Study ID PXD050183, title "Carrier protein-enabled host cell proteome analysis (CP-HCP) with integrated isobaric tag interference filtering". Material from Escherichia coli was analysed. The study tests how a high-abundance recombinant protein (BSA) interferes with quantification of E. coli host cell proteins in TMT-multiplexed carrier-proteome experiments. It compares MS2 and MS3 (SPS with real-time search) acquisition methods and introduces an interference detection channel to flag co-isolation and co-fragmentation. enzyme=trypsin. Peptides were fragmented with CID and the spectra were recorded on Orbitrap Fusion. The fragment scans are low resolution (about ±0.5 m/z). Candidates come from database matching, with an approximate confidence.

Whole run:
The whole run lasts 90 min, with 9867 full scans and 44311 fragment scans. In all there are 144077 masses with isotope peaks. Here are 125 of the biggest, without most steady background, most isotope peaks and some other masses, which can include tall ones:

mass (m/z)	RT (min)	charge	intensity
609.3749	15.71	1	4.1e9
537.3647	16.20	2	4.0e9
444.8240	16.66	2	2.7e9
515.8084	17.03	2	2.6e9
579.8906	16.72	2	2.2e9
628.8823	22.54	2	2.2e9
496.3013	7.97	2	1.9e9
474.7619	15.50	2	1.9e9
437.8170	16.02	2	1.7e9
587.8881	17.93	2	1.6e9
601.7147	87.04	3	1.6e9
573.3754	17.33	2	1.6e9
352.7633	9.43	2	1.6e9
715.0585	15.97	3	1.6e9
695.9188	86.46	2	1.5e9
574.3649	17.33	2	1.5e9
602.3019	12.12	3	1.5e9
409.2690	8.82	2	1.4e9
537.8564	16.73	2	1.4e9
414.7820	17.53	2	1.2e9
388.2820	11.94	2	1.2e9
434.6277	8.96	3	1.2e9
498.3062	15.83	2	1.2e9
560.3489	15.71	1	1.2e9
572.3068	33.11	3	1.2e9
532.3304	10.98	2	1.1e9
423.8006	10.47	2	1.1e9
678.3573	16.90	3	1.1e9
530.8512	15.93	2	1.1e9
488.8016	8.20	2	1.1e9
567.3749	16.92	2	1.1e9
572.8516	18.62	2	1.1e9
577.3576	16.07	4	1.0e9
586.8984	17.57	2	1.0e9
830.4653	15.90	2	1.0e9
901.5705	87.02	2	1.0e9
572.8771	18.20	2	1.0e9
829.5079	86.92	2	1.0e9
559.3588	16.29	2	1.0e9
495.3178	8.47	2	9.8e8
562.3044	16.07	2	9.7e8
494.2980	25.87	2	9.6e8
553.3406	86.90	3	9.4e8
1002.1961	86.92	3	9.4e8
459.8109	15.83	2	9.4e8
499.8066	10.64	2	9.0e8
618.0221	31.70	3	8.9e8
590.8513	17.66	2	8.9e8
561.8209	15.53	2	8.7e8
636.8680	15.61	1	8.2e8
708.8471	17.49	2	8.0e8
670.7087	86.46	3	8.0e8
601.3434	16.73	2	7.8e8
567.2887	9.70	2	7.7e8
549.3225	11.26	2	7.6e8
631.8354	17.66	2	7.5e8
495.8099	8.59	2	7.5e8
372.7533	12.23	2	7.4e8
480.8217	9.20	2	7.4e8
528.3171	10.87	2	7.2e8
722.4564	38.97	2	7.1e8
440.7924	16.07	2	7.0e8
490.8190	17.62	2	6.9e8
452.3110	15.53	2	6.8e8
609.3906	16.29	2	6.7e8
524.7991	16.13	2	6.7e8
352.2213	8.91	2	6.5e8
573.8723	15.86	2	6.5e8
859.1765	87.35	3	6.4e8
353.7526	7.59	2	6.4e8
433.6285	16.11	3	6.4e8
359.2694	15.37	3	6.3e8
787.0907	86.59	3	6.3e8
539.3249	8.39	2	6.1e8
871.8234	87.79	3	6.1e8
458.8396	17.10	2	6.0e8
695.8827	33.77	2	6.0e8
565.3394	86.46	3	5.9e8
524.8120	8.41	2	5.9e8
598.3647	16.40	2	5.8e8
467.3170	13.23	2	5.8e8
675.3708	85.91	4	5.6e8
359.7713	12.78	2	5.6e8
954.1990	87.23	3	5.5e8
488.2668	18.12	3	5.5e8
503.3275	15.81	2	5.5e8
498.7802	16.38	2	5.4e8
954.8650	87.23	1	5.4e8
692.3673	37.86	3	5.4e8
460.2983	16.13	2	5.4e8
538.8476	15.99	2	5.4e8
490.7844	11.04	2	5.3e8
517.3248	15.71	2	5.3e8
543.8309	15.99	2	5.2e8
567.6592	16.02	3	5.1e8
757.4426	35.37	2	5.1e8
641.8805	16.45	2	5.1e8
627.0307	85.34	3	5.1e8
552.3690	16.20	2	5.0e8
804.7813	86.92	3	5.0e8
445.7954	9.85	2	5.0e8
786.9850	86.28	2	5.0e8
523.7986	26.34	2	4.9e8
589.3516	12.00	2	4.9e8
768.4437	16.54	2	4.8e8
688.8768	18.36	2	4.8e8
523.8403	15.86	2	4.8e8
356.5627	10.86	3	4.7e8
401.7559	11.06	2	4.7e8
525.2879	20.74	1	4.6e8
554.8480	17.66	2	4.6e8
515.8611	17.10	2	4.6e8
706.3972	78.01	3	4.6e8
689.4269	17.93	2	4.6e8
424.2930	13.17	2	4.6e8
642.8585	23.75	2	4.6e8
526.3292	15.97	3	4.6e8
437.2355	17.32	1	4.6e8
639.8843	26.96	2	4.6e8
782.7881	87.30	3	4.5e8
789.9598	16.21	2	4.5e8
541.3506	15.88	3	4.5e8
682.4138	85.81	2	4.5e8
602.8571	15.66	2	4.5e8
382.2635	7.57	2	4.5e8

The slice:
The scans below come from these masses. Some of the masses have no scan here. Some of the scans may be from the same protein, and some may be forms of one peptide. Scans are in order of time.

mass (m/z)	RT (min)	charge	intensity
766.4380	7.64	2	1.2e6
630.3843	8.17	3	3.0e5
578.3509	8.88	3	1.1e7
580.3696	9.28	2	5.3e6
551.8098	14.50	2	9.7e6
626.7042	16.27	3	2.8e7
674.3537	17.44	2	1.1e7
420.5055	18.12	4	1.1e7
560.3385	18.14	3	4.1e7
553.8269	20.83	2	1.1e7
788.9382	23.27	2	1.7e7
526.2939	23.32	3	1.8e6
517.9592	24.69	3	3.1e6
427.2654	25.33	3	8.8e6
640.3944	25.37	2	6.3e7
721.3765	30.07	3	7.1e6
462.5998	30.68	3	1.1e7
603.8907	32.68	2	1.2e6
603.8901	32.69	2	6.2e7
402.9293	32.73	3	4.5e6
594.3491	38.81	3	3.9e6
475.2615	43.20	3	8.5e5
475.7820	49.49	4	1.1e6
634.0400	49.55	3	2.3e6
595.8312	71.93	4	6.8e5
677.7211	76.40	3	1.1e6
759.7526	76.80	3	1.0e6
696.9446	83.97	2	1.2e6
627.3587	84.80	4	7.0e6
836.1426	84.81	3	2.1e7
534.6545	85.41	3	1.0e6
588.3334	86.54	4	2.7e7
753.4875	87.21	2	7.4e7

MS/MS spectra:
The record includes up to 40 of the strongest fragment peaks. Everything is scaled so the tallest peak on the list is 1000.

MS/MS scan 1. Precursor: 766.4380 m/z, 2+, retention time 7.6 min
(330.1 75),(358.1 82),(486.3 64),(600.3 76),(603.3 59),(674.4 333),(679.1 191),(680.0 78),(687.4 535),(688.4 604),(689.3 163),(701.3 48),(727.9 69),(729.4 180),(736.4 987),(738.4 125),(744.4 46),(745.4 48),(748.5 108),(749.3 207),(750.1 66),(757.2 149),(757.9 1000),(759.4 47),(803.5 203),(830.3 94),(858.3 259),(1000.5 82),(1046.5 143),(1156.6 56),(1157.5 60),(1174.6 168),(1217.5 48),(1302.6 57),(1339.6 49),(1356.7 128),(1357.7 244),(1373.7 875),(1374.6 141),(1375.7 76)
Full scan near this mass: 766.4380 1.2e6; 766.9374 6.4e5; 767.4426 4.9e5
Identified fragments: 603.3 is y3 +AK[+229.1629]R | 674.4 is y4 +A | 803.5 is y5 +E | 1046.5 is y7 +NE | 1174.6 is y8 +Q | 358.1 is b1 +[+229.1629]-Q | 486.3 is b2 +Q | 600.3 is b3 +N | 729.4 is b4 +E | 858.3 is b5 +E | 1000.5 is b7 +AA | 1357.7 is b8 +K[+229.1629] | 1156.6 is y8-H2O | 1157.5 is y8-NH3 | 1339.6 is b8-H2O | 330.1 is a1 | 701.3 is a4 | 757.2 is p-H2O++
Ranked matches: {"[+229.1629]-QQNEEAAK[+229.1629]R": 0.99}
From: Dihydrolipoyllysine-residue acetyltransferase component of pyruvate dehydrogenase complex (aceF, P06959)

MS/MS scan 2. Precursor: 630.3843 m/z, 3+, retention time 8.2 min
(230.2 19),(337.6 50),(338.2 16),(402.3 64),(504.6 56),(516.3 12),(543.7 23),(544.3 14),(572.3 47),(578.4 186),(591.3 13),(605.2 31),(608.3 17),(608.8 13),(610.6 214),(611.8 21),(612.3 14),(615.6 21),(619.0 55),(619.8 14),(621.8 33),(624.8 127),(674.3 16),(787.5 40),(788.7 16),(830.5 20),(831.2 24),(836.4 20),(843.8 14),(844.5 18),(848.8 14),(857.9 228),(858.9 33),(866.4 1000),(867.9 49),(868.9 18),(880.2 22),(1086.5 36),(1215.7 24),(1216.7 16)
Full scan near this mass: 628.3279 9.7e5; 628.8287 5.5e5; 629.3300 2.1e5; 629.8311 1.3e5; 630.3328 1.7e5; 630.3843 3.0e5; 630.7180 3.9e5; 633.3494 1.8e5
Identified fragments: 337.6 is y4++ | 402.3 is y5++ +E | 1086.5 is b5 | 543.7 is b5++ | 1215.7 is b6 +E | 857.9 is b9++ +AAK[+229.1629] | 624.8 is p-H2O+++ | 1216.7 is b6 13C
Ranked matches: {"[+229.1629]-K[+229.1629]QQNEEAAK[+229.1629]R": 0.90}
From: Dihydrolipoyllysine-residue acetyltransferase component of pyruvate dehydrogenase complex (aceF, P06959)

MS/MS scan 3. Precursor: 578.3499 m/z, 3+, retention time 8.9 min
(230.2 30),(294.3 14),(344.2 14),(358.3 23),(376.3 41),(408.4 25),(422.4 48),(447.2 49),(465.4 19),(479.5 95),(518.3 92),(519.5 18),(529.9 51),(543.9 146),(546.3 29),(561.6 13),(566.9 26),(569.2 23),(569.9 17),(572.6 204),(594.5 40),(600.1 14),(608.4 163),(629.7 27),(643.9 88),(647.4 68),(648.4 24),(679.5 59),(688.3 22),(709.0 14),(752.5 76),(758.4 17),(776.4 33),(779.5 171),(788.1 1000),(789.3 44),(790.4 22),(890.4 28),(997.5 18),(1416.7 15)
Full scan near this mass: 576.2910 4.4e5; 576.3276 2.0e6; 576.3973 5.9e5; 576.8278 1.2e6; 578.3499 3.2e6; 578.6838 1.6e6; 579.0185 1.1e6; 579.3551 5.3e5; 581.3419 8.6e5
Identified fragments: 376.3 is y1 +K[+229.1629] | 447.2 is y2 +A | 518.3 is y3 +A | 647.4 is y4 +E | 776.4 is y5 +E | 890.4 is y6 +N | 422.4 is b3++ +[+229.1629]-K[+229.1629]QQ | 479.5 is b4++ +N | 543.9 is b5++ +E | 608.4 is b6++ +E | 643.9 is b7++ +A | 679.5 is b8++ +A | 572.6 is p-H2O+++ | 519.5 is y3 13C | 648.4 is y4 13C
Ranked matches: {"[+229.1629]-K[+229.1629]QQNEEAAK[+229.1629]": 0.99}
From: Dihydrolipoyllysine-residue acetyltransferase component of pyruvate dehydrogenase complex (aceF, P06959)

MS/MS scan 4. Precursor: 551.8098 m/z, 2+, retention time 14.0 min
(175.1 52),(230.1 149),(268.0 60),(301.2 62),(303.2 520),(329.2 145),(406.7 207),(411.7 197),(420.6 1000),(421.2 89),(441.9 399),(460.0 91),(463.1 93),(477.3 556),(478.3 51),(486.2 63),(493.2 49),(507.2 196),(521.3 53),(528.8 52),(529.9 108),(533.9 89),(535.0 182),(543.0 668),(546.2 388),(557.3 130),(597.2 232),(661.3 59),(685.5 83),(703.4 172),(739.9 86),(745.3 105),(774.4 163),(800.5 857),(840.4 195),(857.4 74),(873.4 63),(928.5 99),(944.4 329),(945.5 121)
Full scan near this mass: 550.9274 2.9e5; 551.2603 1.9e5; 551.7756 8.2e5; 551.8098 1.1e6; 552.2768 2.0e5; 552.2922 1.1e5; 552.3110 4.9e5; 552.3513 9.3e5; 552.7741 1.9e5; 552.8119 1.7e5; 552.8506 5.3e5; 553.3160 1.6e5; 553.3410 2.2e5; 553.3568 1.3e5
Identified fragments: 175.1 is y1 +R | 303.2 is y3 +GA | 546.2 is y6 +GAD | 661.3 is y7 +D | 774.4 is y8 +I | 329.2 is b1 +[+229.1629]-V | 557.3 is b3 +ID | 685.5 is b5 +GA | 800.5 is b6 +D | 857.4 is b7 +G | 928.5 is b8 +A | 301.2 is a1 | 543.0 is p-H2O++
Ranked matches: {"[+229.1629]-VIDGADGAR": 0.99}
From: Dihydrolipoyllysine-residue acetyltransferase component of pyruvate dehydrogenase complex (aceF, P06959)

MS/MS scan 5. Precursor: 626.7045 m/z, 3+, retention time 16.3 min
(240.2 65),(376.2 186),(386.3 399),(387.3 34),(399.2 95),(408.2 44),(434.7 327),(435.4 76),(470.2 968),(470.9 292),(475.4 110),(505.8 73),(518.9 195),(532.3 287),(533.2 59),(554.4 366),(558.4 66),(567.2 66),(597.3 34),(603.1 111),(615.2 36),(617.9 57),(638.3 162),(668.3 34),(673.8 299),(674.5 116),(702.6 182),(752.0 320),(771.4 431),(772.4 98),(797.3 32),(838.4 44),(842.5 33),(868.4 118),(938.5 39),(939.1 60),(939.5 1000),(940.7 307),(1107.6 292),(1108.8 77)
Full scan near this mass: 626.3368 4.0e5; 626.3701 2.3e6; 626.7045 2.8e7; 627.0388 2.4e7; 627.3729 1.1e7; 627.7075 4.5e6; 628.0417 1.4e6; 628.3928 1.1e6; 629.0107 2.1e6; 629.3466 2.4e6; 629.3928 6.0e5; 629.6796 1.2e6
Identified fragments: 376.2 is y1 +K[+229.1629] | 475.4 is y2 +V | 532.3 is y3 +G | 674.5 is y5 +AA | 771.4 is y6 +P | 386.3 is y6++ | 842.5 is y7 +A | 939.5 is y8 +P | 505.8 is y9++ +A | 558.4 is b3 +[+229.1629]-QEA | 797.3 is b6 +APA | 399.2 is b6++ | 868.4 is b7 +A | 434.7 is b7++ | 518.9 is b9++ +AP | 1107.6 is b10 +A | 554.4 is b10++ | 603.1 is b11++ +P | 638.3 is b12++ +A | 673.8 is b13++ +A | 702.6 is b14++ +G | 752.0 is b15++ +V | 470.2 is b8++ or y8++ | 533.2 is y3 13C | 772.4 is y6 13C | 940.7 is y8 13C | 1108.8 is b10 13C
Ranked matches: {"[+229.1629]-QEAAPAAAPAPAAGVK[+229.1629]": 0.99}
From: Dihydrolipoyllysine-residue acetyltransferase component of pyruvate dehydrogenase complex (aceF, P06959)

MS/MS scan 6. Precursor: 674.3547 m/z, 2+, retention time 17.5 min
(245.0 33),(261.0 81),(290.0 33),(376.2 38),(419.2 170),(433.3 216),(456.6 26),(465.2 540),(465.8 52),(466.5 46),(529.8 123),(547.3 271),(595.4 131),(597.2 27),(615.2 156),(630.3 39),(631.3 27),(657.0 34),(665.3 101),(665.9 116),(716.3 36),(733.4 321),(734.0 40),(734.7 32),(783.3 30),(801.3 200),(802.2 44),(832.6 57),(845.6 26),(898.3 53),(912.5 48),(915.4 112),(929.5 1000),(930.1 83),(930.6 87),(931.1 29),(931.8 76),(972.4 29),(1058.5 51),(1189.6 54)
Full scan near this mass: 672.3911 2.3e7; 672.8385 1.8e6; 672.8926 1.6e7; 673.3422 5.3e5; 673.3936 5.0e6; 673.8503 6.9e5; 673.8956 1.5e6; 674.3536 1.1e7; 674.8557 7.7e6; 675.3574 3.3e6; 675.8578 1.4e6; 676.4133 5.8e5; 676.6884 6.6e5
Identified fragments: 376.2 is y1 +K[+229.1629] | 433.3 is y2 +G | 547.3 is y3 +N | 733.4 is y4 +W | 832.6 is y5 +V | 929.5 is y6 +P | 465.2 is y6++ | 1058.5 is y7 +E | 529.8 is y7++ | 1189.6 is y8 +M | 595.4 is y8++ | 290.0 is b3 +SAM | 419.2 is b4 +E | 615.2 is b6 +PV | 801.3 is b7 +W | 915.4 is b8 +N | 972.4 is b9 +G | 716.3 is y4-NH3 | 912.5 is y6-NH3 | 597.2 is b6-H2O | 783.3 is b7-H2O | 898.3 is b8-NH3 | 665.3 is p-H2O++ | 802.2 is b7 13C
Ranked matches: {"SAMEPVWNGK[+229.1629]": 0.99}
From: Dihydrolipoyllysine-residue acetyltransferase component of pyruvate dehydrogenase complex (aceF, P06959)

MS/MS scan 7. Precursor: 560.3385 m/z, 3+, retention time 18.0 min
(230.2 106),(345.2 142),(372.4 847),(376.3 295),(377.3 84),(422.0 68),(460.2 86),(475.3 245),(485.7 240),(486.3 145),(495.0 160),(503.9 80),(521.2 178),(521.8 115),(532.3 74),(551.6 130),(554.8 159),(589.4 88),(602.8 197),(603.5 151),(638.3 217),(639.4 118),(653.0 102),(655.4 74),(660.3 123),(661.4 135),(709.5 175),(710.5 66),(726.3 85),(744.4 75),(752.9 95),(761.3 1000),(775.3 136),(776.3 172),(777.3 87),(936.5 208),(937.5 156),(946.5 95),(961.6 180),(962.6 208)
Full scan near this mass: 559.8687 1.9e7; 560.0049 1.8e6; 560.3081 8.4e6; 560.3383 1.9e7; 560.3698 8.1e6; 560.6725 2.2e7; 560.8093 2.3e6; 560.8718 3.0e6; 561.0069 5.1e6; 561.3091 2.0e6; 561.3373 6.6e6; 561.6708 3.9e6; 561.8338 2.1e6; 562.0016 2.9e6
Identified fragments: 376.3 is y1 +K[+229.1629] | 475.3 is y2 +V | 638.3 is y3 +Y | 709.5 is y4 +A | 936.5 is y6 +VQ | 372.4 is b4++ | 422.0 is b5++ +V | 485.7 is b6++ +Q | 521.2 is b7++ +A | 602.8 is b8++ +Y | 377.3 is y1 13C | 639.4 is y3 13C | 710.5 is y4 13C | 937.5 is y6 13C
Ranked matches: {"[+229.1629]-LREDVQAYVK[+229.1629]": 0.99}
From: Dihydrolipoyllysine-residue acetyltransferase component of pyruvate dehydrogenase complex (aceF, P06959)

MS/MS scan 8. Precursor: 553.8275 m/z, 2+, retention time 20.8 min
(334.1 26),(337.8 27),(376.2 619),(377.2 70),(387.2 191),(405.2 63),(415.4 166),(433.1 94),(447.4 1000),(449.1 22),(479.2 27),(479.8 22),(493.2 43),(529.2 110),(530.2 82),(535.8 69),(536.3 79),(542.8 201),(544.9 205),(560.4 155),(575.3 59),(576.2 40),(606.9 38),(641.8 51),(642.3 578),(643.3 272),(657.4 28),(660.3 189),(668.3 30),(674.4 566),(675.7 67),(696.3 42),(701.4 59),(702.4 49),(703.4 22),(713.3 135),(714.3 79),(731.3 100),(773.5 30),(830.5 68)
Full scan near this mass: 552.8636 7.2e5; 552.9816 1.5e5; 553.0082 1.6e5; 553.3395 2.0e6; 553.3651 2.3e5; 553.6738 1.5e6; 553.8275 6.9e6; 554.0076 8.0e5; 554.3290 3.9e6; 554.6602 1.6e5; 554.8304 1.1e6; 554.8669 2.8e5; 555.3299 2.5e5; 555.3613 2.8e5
Identified fragments: 376.2 is y1 +K[+229.1629] | 447.4 is y2 +A | 560.4 is y3 +L | 674.4 is y4 +N | 337.8 is y4++ | 773.5 is y5 +V | 387.2 is y5++ | 830.5 is y6 +G | 334.1 is b3 +EFG | 433.1 is b4 +V | 660.3 is b6 +NL | 731.3 is b7 +A | 657.4 is y4-NH3 | 529.2 is b5-H2O | 642.3 is b6-H2O | 713.3 is b7-H2O | 405.2 is a4 | 544.9 is p-H2O++ | 377.2 is y1 13C
Ranked matches: {"EFGVNLAK[+229.1629]": 0.99}
From: Dihydrolipoyllysine-residue acetyltransferase component of pyruvate dehydrogenase complex (aceF, P06959)

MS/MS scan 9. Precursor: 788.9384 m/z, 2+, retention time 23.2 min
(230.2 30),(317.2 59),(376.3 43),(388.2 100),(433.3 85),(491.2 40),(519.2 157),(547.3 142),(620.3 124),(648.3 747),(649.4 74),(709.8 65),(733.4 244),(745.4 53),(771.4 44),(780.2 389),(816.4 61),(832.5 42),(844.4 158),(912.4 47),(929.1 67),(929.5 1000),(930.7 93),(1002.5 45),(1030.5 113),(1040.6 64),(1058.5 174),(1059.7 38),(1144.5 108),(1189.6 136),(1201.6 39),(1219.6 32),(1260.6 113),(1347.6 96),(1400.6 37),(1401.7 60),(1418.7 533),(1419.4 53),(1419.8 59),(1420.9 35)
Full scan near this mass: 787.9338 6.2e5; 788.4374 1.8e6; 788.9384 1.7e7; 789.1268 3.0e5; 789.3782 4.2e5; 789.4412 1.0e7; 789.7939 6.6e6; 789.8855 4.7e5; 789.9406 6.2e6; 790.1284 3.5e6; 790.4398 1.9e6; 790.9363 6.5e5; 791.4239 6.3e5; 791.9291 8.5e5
Relative to scan 6, this peptide measures about 229.17 Da heavier. Recurring here: scan 6's y1, y2, y3, y4, y5, y6, y7 and y8. Moved by the same mass: that scan's b3 to 519.2, b4 to 648.3, b6 to 844.4, b7 to 1030.5, b8 to 1144.5.
Identified fragments: 376.3 is y1 +K[+229.1629] | 433.3 is y2 +G | 547.3 is y3 +N | 733.4 is y4 +W | 832.5 is y5 +V | 929.5 is y6 +P | 1058.5 is y7 +E | 1189.6 is y8 +M | 1260.6 is y9 +A | 317.2 is b1 +[+229.1629]-S | 388.2 is b2 +A | 519.2 is b3 +M | 648.3 is b4 +E | 745.4 is b5 +P | 844.4 is b6 +V | 1030.5 is b7 +W | 1144.5 is b8 +N | 1201.6 is b9 +G | 912.4 is y6-NH3 | 1040.6 is y7-H2O | 491.2 is a3 | 620.3 is a4 | 816.4 is a6 | 1002.5 is a7 | 780.2 is p-H2O++ | 649.4 is b4 13C | 930.7 is y6 13C
Ranked matches: {"[+229.1629]-SAMEPVWNGK[+229.1629]": 0.99}
From: Dihydrolipoyllysine-residue acetyltransferase component of pyruvate dehydrogenase complex (aceF, P06959)

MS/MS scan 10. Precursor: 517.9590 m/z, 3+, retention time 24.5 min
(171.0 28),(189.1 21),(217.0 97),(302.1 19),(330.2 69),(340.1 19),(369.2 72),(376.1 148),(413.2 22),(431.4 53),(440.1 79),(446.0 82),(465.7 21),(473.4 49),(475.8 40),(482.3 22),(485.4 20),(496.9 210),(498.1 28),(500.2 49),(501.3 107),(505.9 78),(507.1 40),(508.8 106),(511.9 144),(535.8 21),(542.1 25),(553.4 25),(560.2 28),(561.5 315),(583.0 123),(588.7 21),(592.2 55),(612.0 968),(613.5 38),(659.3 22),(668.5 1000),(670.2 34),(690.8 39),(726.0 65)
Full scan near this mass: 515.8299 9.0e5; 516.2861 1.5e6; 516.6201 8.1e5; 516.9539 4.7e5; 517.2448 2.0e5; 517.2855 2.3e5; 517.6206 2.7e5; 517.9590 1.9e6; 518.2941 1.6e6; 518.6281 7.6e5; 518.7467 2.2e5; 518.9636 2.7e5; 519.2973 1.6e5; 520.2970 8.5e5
Identified fragments: 496.9 is y6++ | 561.5 is y7++ +E | 612.0 is y8++ +T | 668.5 is y9++ +I | 446.0 is y9+++ | 726.0 is y10++ +D | 217.0 is b2 +TD | 330.2 is b3 +I | 560.2 is b5 +TE | 588.7 is b10++ | 413.2 is b4-H2O | 302.1 is a3 | 376.1 is y1 or y4++ | 511.9 is p-H2O+++
Ranked matches: {"TDITELEAFRK[+229.1629]": 0.99}
From: Dihydrolipoyllysine-residue acetyltransferase component of pyruvate dehydrogenase complex (aceF, P06959)

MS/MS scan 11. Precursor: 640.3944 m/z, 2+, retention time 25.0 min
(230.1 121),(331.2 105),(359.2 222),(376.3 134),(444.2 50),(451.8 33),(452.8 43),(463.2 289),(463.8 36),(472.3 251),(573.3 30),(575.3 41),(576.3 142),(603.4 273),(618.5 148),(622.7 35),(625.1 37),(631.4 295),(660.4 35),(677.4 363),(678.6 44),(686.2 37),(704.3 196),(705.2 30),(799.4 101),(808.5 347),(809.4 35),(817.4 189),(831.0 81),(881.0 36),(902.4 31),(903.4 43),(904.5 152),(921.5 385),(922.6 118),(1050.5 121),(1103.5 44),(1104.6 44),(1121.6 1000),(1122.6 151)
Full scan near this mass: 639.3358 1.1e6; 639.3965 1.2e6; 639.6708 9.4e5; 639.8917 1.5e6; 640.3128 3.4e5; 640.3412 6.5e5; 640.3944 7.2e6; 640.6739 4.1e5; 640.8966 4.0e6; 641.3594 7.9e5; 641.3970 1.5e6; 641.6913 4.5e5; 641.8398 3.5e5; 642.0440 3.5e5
Identified fragments: 376.3 is y1 +K[+229.1629] | 463.2 is y2 +S | 576.3 is y3 +I | 677.4 is y4 +T | 808.5 is y5 +M | 921.5 is y6 +L | 359.2 is b1 +[+229.1629]-E | 472.3 is b2 +L | 603.4 is b3 +M | 704.3 is b4 +T | 817.4 is b5 +I | 904.5 is b6 +S | 660.4 is y4-NH3 | 799.4 is b5-H2O | 331.2 is a1 | 444.2 is a2 | 575.3 is a3 | 631.4 is p-H2O++ | 678.6 is y4 13C | 705.2 is b4 13C | 809.4 is y5 13C | 922.6 is y6 13C
Ranked matches: {"[+229.1629]-ELMTISK[+229.1629]": 0.99}
From: Dihydrolipoyllysine-residue acetyltransferase component of pyruvate dehydrogenase complex (aceF, P06959)

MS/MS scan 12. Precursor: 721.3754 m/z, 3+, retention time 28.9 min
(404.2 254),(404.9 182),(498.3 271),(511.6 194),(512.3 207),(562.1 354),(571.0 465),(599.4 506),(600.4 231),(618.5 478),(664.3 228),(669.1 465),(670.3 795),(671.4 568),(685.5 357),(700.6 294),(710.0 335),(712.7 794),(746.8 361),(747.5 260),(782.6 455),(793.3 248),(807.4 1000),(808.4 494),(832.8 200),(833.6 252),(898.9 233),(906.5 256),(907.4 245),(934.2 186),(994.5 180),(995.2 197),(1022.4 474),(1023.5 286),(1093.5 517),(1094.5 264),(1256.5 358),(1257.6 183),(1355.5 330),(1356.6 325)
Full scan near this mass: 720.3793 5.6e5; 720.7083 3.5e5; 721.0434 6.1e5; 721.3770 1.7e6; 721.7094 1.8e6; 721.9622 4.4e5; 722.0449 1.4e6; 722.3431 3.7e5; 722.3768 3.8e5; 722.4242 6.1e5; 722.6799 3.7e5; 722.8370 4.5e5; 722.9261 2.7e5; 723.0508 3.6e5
Identified fragments: 498.3 is y4 | 599.4 is y5 +T | 670.3 is y6 +A | 807.4 is y7 +H | 404.2 is y7++ | 906.5 is y8 +V | 571.0 is y10++ +AY | 685.5 is y12++ +ND | 664.3 is b4 | 793.3 is b5 +E | 1022.4 is b7 +ND | 1093.5 is b8 +A | 1256.5 is b9 +Y | 1355.5 is b10 +V | 746.8 is b11++ +H | 782.6 is b12++ +A | 832.8 is b13++ +T | 994.5 is b16++ +PLI | 600.4 is y5 13C | 808.4 is y7 13C | 1023.5 is b7 13C | 1094.5 is b8 13C | 1257.6 is b9 13C | 1356.6 is b10 13C
Ranked matches: {"[+229.1629]-SEFAENDAYVHATPLIR": 0.99}
From: Dihydrolipoyllysine-residue acetyltransferase component of pyruvate dehydrogenase complex (aceF, P06959)

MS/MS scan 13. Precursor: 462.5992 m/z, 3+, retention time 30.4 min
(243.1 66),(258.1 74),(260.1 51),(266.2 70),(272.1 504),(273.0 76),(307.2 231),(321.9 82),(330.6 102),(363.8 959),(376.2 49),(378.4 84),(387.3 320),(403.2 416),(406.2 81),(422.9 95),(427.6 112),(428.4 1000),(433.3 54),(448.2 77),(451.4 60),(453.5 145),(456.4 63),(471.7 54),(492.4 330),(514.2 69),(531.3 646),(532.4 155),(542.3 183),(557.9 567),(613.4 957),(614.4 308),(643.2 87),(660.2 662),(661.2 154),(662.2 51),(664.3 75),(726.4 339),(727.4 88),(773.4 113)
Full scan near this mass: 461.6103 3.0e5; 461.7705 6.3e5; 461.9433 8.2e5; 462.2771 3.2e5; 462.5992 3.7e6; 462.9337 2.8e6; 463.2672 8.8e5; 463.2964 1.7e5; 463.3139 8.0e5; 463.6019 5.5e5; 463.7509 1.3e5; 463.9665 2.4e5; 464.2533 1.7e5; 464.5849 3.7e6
Identified fragments: 272.1 is y2 +PR | 403.2 is y3 +M | 531.3 is y4 +Q | 266.2 is y4++ | 660.2 is y5 +E | 330.6 is y5++ | 773.4 is y6 +L | 387.3 is y6++ | 422.9 is y7++ +A | 542.3 is b4 | 613.4 is b5 +A | 307.2 is b5++ | 726.4 is b6 +L | 363.8 is b6++ | 428.4 is b7++ +E | 492.4 is b8++ +Q | 557.9 is b9++ +M | 643.2 is y5-NH3 | 532.4 is y4 13C | 614.4 is b5 13C | 661.2 is y5 13C | 727.4 is b6 13C
Ranked matches: {"[+229.1629]-AVAAALEQMPR": 0.99}
From: Dihydrolipoyllysine-residue acetyltransferase component of pyruvate dehydrogenase complex (aceF, P06959)

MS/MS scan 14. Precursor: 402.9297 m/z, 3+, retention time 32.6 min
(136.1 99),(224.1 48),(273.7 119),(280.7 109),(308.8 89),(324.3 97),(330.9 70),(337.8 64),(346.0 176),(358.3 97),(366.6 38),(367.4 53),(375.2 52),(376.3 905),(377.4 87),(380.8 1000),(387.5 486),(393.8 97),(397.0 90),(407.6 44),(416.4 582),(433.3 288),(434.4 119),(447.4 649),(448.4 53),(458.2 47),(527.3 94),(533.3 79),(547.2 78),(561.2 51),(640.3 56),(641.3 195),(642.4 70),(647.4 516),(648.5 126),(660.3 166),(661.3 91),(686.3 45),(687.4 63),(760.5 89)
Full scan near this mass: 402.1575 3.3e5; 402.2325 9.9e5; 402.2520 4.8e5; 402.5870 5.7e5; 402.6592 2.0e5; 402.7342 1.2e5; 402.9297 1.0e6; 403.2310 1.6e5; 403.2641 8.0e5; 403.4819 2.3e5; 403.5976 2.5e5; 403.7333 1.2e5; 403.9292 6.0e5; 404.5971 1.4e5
Against scan 8, this peptide measures about 100.13 Da heavier. Recurring here: scan 8's y1, y2, y4++ and y5++. Moved by the same mass: scan 8's b4 to 533.3 (b3 here), b6 to 760.5 (b5 here).
Identified fragments: 376.3 is y1 +K[+229.1629] | 447.4 is y2 +A | 224.1 is y2++ | 280.7 is y3++ +L | 337.8 is y4++ +N | 387.5 is y5++ +V | 533.3 is b3 +[+229.1629]-FGV | 647.4 is b4 +N | 324.3 is b4++ | 760.5 is b5 +L | 380.8 is b5++ | 358.3 is y1-H2O | 397.0 is p-H2O+++ | 377.4 is y1 13C | 448.4 is y2 13C | 648.5 is b4 13C
Ranked matches: {"[+229.1629]-FGVNLAK[+229.1629]": 0.99}
From: Dihydrolipoyllysine-residue acetyltransferase component of pyruvate dehydrogenase complex (aceF, P06959)

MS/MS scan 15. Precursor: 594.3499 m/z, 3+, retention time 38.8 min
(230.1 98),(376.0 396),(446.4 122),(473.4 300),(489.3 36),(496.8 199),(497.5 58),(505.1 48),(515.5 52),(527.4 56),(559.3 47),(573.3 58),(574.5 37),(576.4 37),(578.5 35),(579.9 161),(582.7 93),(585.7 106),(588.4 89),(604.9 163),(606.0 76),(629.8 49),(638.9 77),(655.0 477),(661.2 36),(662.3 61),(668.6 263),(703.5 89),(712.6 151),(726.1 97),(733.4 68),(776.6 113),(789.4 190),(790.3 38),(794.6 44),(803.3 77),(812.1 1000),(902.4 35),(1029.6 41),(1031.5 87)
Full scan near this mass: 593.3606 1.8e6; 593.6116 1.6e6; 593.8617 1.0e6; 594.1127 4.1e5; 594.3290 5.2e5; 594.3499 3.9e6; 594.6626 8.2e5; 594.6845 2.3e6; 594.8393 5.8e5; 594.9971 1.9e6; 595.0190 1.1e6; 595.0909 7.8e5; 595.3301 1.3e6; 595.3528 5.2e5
Compared with scan 10, the neutral mass is about 229.17 Da heavier. The peaks in common include scan 10's y6++, y9++ and y10++. Moved by the same mass, divided by the ion's charge: that scan's b2 to 446.4, b3 to 559.3, b5 to 789.4, b10++ to 703.5.
Identified fragments: 496.8 is y6++ | 668.6 is y9++ +ITE | 726.1 is y10++ +D | 446.4 is b2 +[+229.1629]-TD | 559.3 is b3 +I | 789.4 is b5 +TE | 902.4 is b6 +L | 1031.5 is b7 +E | 703.5 is b10++ +AFR | 662.3 is y3-NH3 | 376.0 is y4++ or y1 | 588.4 is p-H2O+++ | 790.3 is b5 13C
Ranked matches: {"[+229.1629]-TDITELEAFRK[+229.1629]": 0.99}
From: Dihydrolipoyllysine-residue acetyltransferase component of pyruvate dehydrogenase complex (aceF, P06959)

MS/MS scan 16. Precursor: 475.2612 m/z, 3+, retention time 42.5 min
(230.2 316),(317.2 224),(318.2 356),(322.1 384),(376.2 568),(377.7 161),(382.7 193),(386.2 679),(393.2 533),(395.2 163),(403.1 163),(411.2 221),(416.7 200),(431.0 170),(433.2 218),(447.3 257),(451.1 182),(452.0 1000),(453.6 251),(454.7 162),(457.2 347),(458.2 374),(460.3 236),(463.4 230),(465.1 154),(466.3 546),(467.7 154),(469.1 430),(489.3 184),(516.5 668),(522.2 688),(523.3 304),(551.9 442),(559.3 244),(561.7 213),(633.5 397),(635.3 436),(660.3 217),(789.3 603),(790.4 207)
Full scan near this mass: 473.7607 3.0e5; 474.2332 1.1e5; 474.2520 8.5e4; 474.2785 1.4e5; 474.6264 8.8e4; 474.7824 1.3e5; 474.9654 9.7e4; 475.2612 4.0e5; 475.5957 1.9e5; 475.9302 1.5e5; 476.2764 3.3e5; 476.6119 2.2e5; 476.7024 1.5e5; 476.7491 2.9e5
Compared with scan 15, the neutral mass is about 357.27 Da lighter. Recurring here: scan 15's b3 and b5. Shifted by that mass, divided by the ion's charge: scan 15's y6++ to 318.2 (y5++ here).
Identified fragments: 322.1 is y2 +FR | 393.2 is y3 +A | 522.2 is y4 +E | 635.3 is y5 +L | 318.2 is y5++ | 382.7 is y6++ +E | 433.2 is y7++ +T | 559.3 is b3 +[+229.1629]-TDI | 660.3 is b4 +T | 789.3 is b5 +E | 395.2 is b5++ | 452.0 is b6++ +L | 516.5 is b7++ +E | 551.9 is b8++ +A | 386.2 is b5-H2O++ | 469.1 is p-H2O+++ | 523.3 is y4 13C | 790.4 is b5 13C
Ranked matches: {"[+229.1629]-TDITELEAFR": 0.99}
From: Dihydrolipoyllysine-residue acetyltransferase component of pyruvate dehydrogenase complex (aceF, P06959)

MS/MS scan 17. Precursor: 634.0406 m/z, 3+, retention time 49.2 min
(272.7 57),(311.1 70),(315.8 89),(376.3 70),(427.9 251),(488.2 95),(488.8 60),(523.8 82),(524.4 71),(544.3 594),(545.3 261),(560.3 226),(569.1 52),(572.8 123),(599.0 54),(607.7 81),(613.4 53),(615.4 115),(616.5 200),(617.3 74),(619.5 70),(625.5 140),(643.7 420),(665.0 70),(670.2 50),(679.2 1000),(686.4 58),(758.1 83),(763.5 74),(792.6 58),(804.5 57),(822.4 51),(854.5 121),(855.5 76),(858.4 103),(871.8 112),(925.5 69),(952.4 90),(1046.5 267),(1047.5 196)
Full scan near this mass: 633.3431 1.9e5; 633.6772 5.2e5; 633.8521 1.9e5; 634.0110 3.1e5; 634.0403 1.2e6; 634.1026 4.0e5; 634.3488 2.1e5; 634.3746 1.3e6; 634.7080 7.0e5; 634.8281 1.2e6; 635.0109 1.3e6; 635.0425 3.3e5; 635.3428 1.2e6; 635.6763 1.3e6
Identified fragments: 376.3 is y1 +K[+229.1629] | 544.3 is y3 +PA | 272.7 is y3++ | 615.4 is y4 +A | 686.4 is y5 +A | 854.5 is y7 +PA | 427.9 is y7++ | 925.5 is y8 +A | 619.5 is b3 +[+229.1629]-IFE | 488.2 is b7++ | 1046.5 is b8 +A | 523.8 is b8++ | 572.8 is b9++ +P | 607.7 is b10++ +A | 643.7 is b11++ +A | 679.2 is b12++ +A | 599.0 is b10-H2O++ | 545.3 is y3 13C | 855.5 is y7 13C | 1047.5 is b8 13C
Ranked matches: {"[+229.1629]-IFEVEGAAPAAAPAK[+229.1629]": 0.99}
From: Dihydrolipoyllysine-residue acetyltransferase component of pyruvate dehydrogenase complex (aceF, P06959)

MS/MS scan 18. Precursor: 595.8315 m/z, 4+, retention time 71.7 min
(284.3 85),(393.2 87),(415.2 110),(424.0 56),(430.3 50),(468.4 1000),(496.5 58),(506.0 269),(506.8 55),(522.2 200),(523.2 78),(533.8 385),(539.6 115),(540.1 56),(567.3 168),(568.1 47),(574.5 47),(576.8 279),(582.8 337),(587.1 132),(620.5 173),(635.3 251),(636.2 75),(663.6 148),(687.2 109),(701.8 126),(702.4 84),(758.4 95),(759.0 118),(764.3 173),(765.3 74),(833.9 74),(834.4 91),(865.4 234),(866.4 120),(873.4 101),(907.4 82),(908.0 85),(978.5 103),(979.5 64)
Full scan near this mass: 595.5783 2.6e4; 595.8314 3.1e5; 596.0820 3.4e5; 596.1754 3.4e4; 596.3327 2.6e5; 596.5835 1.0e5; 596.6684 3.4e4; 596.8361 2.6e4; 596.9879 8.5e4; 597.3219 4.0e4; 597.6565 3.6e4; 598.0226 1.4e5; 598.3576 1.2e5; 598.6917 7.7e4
Relative to scan 16, the neutral mass is about 956.54 Da heavier. The peaks in common include scan 16's y3, y4 and y5. Moved by the same mass, divided by the ion's charge: scan 16's b5++ to 873.4 (b11++ here).
Identified fragments: 393.2 is y3 +AFR | 522.2 is y4 +E | 635.3 is y5 +L | 764.3 is y6 +E | 865.4 is y7 +T | 978.5 is y8 +I | 834.4 is y12++ | 907.4 is y13++ +F | 430.3 is b2 +[+229.1629]-VT | 567.3 is b3 +H | 284.3 is b3++ | 415.2 is b5++ +FD | 701.8 is b8++ +K[+229.1629]TD | 468.4 is b8+++ | 758.4 is b9++ +I | 506.0 is b9+++ | 539.6 is b10+++ +T | 873.4 is b11++ +E | 582.8 is b11+++ | 620.5 is b12+++ +L | 663.6 is b13+++ +E | 687.2 is b14+++ +A | 523.2 is y4 13C | 636.2 is y5 13C | 765.3 is y6 13C | 866.4 is y7 13C | 979.5 is y8 13C
Ranked matches: {"[+229.1629]-VTHFDK[+229.1629]TDITELEAFR": 0.99}
From: Dihydrolipoyllysine-residue acetyltransferase component of pyruvate dehydrogenase complex (aceF, P06959)

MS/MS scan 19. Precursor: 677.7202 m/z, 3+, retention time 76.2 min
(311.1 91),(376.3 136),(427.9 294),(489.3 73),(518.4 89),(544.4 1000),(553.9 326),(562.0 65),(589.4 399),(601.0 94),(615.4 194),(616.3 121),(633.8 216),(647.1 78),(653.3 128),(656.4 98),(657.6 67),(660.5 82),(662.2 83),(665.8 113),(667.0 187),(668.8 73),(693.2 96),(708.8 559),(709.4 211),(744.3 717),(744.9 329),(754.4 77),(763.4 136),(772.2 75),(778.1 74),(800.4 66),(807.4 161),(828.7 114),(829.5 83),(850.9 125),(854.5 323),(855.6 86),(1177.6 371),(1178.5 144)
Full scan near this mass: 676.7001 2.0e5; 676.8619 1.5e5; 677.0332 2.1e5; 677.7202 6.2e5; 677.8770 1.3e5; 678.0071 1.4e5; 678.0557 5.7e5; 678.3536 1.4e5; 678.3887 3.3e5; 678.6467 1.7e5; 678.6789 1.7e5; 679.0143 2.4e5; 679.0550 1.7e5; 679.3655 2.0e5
Relative to scan 17, the neutral mass is about 131.04 Da heavier. The peaks in common include scan 17's y1, y3, y4, y7 and y7++. Shifted by that mass, divided by the ion's charge: that scan's b7++ to 553.9 (b8++ here), b8 to 1177.6 (b9 here), b8++ to 589.4 (b9++ here), b11++ to 708.8 (b12++ here), b12++ to 744.3 (b13++ here).
Identified fragments: 376.3 is y1 +K[+229.1629] | 544.4 is y3 +PA | 615.4 is y4 +A | 854.5 is y7 +PAA | 427.9 is y7++ | 553.9 is b8++ | 1177.6 is b9 +A | 589.4 is b9++ | 708.8 is b12++ +PAA | 744.3 is b13++ +A | 828.7 is b15++ +PA | 518.4 is b7++ or y10-H2O++ | 855.6 is y7 13C | 1178.5 is b9 13C
Ranked matches: {"[+229.1629]-MIFEVEGAAPAAAPAK[+229.1629]": 0.90}
From: Dihydrolipoyllysine-residue acetyltransferase component of pyruvate dehydrogenase complex (aceF, P06959)

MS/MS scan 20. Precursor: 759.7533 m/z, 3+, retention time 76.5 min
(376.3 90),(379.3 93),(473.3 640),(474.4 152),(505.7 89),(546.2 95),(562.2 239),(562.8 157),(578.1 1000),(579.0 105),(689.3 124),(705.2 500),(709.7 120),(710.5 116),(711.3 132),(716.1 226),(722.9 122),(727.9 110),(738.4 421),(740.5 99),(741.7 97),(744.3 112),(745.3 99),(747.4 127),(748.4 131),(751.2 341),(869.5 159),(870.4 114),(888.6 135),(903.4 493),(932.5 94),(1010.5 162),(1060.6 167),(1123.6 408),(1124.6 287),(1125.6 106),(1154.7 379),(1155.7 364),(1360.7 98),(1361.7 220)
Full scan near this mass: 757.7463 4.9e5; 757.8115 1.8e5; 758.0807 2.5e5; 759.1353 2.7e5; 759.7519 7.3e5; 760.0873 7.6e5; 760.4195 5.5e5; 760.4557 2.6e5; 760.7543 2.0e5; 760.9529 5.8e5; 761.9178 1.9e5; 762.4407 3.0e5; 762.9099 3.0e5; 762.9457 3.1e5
Identified fragments: 376.3 is y1 +K[+229.1629] | 473.3 is y2 +P | 869.5 is y5 +LPW | 1154.7 is y8 +PGM | 578.1 is y8++ | 738.4 is b8 | 1010.5 is b12 | 505.7 is b12++ | 1123.6 is b13 +I | 562.2 is b13++ | 705.2 is b16++ +PGM | 903.4 is b19++ +LPW | 474.4 is y2 13C | 870.4 is y5 13C | 1124.6 is b13 13C
Ranked matches: {"RAEAAPAATGGGIPGMLPWPK[+229.1629]": 0.90}
From: Dihydrolipoyllysine-residue acetyltransferase component of pyruvate dehydrogenase complex (aceF, P06959)

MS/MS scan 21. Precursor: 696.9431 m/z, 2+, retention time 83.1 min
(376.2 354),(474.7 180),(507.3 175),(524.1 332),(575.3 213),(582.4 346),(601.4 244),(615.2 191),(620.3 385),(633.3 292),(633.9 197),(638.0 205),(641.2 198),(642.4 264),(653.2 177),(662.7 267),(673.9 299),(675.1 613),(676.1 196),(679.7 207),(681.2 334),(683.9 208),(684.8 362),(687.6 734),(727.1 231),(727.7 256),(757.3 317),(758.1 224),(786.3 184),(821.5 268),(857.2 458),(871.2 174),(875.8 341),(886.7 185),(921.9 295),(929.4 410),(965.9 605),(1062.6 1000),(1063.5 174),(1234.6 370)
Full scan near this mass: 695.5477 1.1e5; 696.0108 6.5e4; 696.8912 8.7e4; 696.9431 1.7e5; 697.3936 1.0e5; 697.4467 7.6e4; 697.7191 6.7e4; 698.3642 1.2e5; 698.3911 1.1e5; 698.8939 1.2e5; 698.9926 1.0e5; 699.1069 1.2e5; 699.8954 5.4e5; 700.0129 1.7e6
Identified fragments: 376.2 is y1 +K[+229.1629] | 507.3 is y2 +M | 620.3 is y3 +I | 965.9 is y6 +VVF | 1062.6 is y7 +P | 886.7 is b6 | 687.6 is p-H2O++ | 1063.5 is y7 13C
Ranked matches: {"[+229.1629]-TPVVFIMK[+229.1629]": 0.95}
From: Dihydrolipoyllysine-residue acetyltransferase component of pyruvate dehydrogenase complex (aceF, P06959)

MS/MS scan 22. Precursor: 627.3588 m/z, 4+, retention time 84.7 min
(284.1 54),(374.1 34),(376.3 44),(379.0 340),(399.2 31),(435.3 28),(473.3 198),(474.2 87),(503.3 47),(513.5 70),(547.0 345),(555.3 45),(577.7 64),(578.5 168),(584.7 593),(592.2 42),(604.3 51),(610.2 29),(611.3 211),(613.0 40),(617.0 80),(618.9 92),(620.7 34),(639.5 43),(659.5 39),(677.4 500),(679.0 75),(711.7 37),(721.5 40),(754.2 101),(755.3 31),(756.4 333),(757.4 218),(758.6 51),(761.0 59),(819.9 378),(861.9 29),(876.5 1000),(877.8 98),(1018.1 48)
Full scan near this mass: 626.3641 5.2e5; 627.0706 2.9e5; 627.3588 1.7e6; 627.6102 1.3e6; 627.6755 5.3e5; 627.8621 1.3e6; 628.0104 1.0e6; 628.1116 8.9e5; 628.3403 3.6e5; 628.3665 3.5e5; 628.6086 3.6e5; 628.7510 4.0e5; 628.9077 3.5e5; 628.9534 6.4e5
Against scan 20, this peptide measures about 229.17 Da heavier. Shared peaks include that scan's y1 and y2. Moved by the same mass, divided by the ion's charge: scan 20's b16++ to 819.9.
Identified fragments: 376.3 is y1 +K[+229.1629] | 473.3 is y2 +P | 659.5 is y3 +W | 756.4 is y4 +P | 379.0 is y4++ | 435.3 is y5++ +L | 677.4 is b13++ | 754.2 is b15++ +PG | 819.9 is b16++ +M | 639.5 is b4-H2O | 611.3 is b12-H2O++
Ranked matches: {"[+229.1629]-RAEAAPAATGGGIPGMLPWPK[+229.1629]": 0.90}
From: Dihydrolipoyllysine-residue acetyltransferase component of pyruvate dehydrogenase complex (aceF, P06959)

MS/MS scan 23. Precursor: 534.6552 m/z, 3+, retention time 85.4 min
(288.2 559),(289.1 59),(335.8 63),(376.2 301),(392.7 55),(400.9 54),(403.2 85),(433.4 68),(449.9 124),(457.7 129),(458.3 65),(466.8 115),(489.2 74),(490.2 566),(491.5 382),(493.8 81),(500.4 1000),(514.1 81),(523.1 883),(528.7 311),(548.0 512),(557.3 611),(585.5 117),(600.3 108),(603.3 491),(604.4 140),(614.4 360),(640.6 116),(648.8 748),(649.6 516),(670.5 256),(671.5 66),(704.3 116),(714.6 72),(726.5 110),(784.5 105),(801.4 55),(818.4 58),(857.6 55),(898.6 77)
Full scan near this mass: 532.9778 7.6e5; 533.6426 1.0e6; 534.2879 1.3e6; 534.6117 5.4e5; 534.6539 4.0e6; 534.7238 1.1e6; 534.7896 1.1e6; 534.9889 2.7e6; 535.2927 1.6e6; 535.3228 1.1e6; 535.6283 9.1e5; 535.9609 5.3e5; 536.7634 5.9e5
Identified fragments: 288.2 is y2 +IR | 403.2 is y3 +D | 490.2 is y4 +S | 603.3 is y5 +L | 704.3 is y6 +T | 818.4 is y7 +N | 466.8 is y8++ +N | 523.1 is y9++ +I | 670.5 is b4 | 784.5 is b5 +N | 898.6 is b6 +N | 449.9 is b6++ | 500.4 is b7++ +T | 600.3 is b9++ +LS | 714.6 is b11++ +DI | 801.4 is y7-NH3 | 400.9 is y7-H2O++ | 457.7 is y8-H2O++ | 491.5 is b7-H2O++ | 548.0 is b8-H2O++ | 648.8 is b10-H2O++ | 557.3 is b3 or b8++ | 528.7 is p-H2O+++ | 604.4 is y5 13C | 671.5 is b4 13C
Ranked matches: {"[+229.1629]-ITIINNTLSDIR": 0.99}
From: Dihydrolipoyllysine-residue acetyltransferase component of pyruvate dehydrogenase complex (aceF, P06959)

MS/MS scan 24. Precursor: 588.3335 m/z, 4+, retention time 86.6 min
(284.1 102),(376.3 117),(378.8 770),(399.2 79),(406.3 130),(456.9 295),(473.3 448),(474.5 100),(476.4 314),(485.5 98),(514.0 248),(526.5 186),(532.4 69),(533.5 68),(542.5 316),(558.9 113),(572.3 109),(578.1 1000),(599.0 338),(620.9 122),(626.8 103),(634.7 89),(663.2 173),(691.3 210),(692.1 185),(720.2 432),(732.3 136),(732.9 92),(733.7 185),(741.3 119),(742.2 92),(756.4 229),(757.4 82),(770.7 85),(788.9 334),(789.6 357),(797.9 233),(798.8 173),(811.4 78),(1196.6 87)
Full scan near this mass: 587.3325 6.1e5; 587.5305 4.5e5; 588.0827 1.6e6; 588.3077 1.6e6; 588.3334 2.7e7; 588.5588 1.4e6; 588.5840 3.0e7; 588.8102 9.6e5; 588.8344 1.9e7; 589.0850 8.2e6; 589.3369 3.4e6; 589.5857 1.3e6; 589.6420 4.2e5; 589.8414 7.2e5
Relative to scan 20, the neutral mass is about 73.07 Da heavier. Shared peaks include scan 20's y1, y2 and y8++. Moved by the same mass, divided by the ion's charge: that scan's b8 to 811.4 (b7 here), b12++ to 542.5 (b11++ here), b13 to 1196.6 (b12 here), b13++ to 599.0 (b12++ here), b16++ to 741.3 (b15++ here).
Identified fragments: 376.3 is y1 +K[+229.1629] | 473.3 is y2 +P | 756.4 is y4 +PW | 378.8 is y4++ | 578.1 is y8++ | 634.7 is y9++ +I | 663.2 is y10++ +G | 691.3 is y11++ +G | 720.2 is y12++ +G | 770.7 is y13++ +T | 572.3 is b4 | 811.4 is b7 +PAA | 406.3 is b7++ | 456.9 is b8++ +T | 514.0 is b10++ +GG | 542.5 is b11++ +G | 1196.6 is b12 +I | 599.0 is b12++ | 741.3 is b15++ +PGM | 797.9 is b16++ +L | 732.3 is b15-H2O++ | 788.9 is b16-H2O++ | 474.5 is y2 13C | 757.4 is y4 13C
Ranked matches: {"[+229.1629]-AEAAPAATGGGIPGMLPWPK[+229.1629]": 0.99}
From: Dihydrolipoyllysine-residue acetyltransferase component of pyruvate dehydrogenase complex (aceF, P06959)

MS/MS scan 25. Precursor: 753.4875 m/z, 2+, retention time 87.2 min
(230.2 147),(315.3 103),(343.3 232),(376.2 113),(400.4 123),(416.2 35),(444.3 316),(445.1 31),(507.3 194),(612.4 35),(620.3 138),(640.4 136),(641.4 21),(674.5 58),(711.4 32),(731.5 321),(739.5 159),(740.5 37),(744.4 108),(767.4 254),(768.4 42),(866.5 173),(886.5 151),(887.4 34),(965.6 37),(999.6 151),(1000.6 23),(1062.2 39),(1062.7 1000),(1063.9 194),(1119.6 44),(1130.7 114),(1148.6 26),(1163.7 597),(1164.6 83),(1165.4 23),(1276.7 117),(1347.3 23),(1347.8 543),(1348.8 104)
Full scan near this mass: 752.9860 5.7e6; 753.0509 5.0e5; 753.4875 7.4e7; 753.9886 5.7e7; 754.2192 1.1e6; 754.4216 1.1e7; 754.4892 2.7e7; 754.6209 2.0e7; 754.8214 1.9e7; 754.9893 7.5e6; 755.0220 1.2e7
Against scan 21, this peptide measures about 113.09 Da heavier. The peaks in common include that scan's y1, y2, y3, y6 and y7. Moved by the same mass: scan 21's b6 to 999.6 (b7 here).
Identified fragments: 376.2 is y1 +K[+229.1629] | 507.3 is y2 +M | 620.3 is y3 +I | 767.4 is y4 +F | 866.5 is y5 +V | 965.6 is y6 +V | 1062.7 is y7 +P | 1163.7 is y8 +T | 343.3 is b1 +[+229.1629]-I | 444.3 is b2 +T | 640.4 is b4 +PV | 739.5 is b5 +V | 886.5 is b6 +F | 999.6 is b7 +I | 1130.7 is b8 +M | 315.3 is a1 | 416.2 is a2 | 612.4 is a4 | 711.4 is a5 | 744.4 is p-H2O++ | 445.1 is b2 13C | 641.4 is b4 13C | 740.5 is b5 13C | 768.4 is y4 13C | 887.4 is b6 13C | 1000.6 is b7 13C | 1063.9 is y7 13C | 1164.6 is y8 13C
Ranked matches: {"[+229.1629]-ITPVVFIMK[+229.1629]": 0.99}
From: Dihydrolipoyllysine-residue acetyltransferase component of pyruvate dehydrogenase complex (aceF, P06959)

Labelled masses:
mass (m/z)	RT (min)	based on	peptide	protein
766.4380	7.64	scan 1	[+229.1629]-QQNEEAAK[+229.1629]R	aceF
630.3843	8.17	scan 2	[+229.1629]-K[+229.1629]QQNEEAAK[+229.1629]R	aceF
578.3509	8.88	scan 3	[+229.1629]-K[+229.1629]QQNEEAAK[+229.1629]	aceF
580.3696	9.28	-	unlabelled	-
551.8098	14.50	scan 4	[+229.1629]-VIDGADGAR	aceF
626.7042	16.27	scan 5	[+229.1629]-QEAAPAAAPAPAAGVK[+229.1629]	aceF
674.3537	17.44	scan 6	SAMEPVWNGK[+229.1629]	aceF
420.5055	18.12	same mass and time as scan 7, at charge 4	[+229.1629]-LREDVQAYVK[+229.1629]	aceF
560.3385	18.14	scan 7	[+229.1629]-LREDVQAYVK[+229.1629]	aceF
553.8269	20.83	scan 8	EFGVNLAK[+229.1629]	aceF
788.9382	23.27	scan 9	[+229.1629]-SAMEPVWNGK[+229.1629]	aceF
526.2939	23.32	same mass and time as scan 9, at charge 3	[+229.1629]-SAMEPVWNGK[+229.1629]	aceF
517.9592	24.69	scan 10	TDITELEAFRK[+229.1629]	aceF
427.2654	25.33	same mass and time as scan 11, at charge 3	[+229.1629]-ELMTISK[+229.1629]	aceF
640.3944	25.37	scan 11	[+229.1629]-ELMTISK[+229.1629]	aceF
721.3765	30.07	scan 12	[+229.1629]-SEFAENDAYVHATPLIR	aceF
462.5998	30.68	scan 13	[+229.1629]-AVAAALEQMPR	aceF
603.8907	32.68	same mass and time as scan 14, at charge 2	[+229.1629]-FGVNLAK[+229.1629]	aceF
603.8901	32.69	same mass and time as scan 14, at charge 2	[+229.1629]-FGVNLAK[+229.1629]	aceF
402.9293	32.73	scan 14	[+229.1629]-FGVNLAK[+229.1629]	aceF
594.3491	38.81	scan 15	[+229.1629]-TDITELEAFRK[+229.1629]	aceF
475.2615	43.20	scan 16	[+229.1629]-TDITELEAFR	aceF
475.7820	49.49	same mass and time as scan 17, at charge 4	[+229.1629]-IFEVEGAAPAAAPAK[+229.1629]	aceF
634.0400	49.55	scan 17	[+229.1629]-IFEVEGAAPAAAPAK[+229.1629]	aceF
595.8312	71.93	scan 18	[+229.1629]-VTHFDK[+229.1629]TDITELEAFR	aceF
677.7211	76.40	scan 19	[+229.1629]-MIFEVEGAAPAAAPAK[+229.1629]	aceF
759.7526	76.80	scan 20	RAEAAPAATGGGIPGMLPWPK[+229.1629]	aceF
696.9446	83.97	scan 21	[+229.1629]-TPVVFIMK[+229.1629]	aceF
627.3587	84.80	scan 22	[+229.1629]-RAEAAPAATGGGIPGMLPWPK[+229.1629]	aceF
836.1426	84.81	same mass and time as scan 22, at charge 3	[+229.1629]-RAEAAPAATGGGIPGMLPWPK[+229.1629]	aceF
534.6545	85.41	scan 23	[+229.1629]-ITIINNTLSDIR	aceF
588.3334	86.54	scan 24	[+229.1629]-AEAAPAATGGGIPGMLPWPK[+229.1629]	aceF
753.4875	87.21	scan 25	[+229.1629]-ITPVVFIMK[+229.1629]	aceF

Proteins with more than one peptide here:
- Scans 1, 2, 3, 4, 5, 6, 7, 8, 9, 10, 11, 12, 13, 14, 15, 16, 17, 18, 19, 20, 21, 22, 23, 24 and 25: 22 peptides of Dihydrolipoyllysine-residue acetyltransferase component of pyruvate dehydrogenase complex (aceF, P06959). These scans cover residues 192-207, 276-291, 318-334, 339-346, 357-366, 371-391, 426-451, 457-476, 525-531, 578-587, 605-613 and 615-626 of its 630 residues.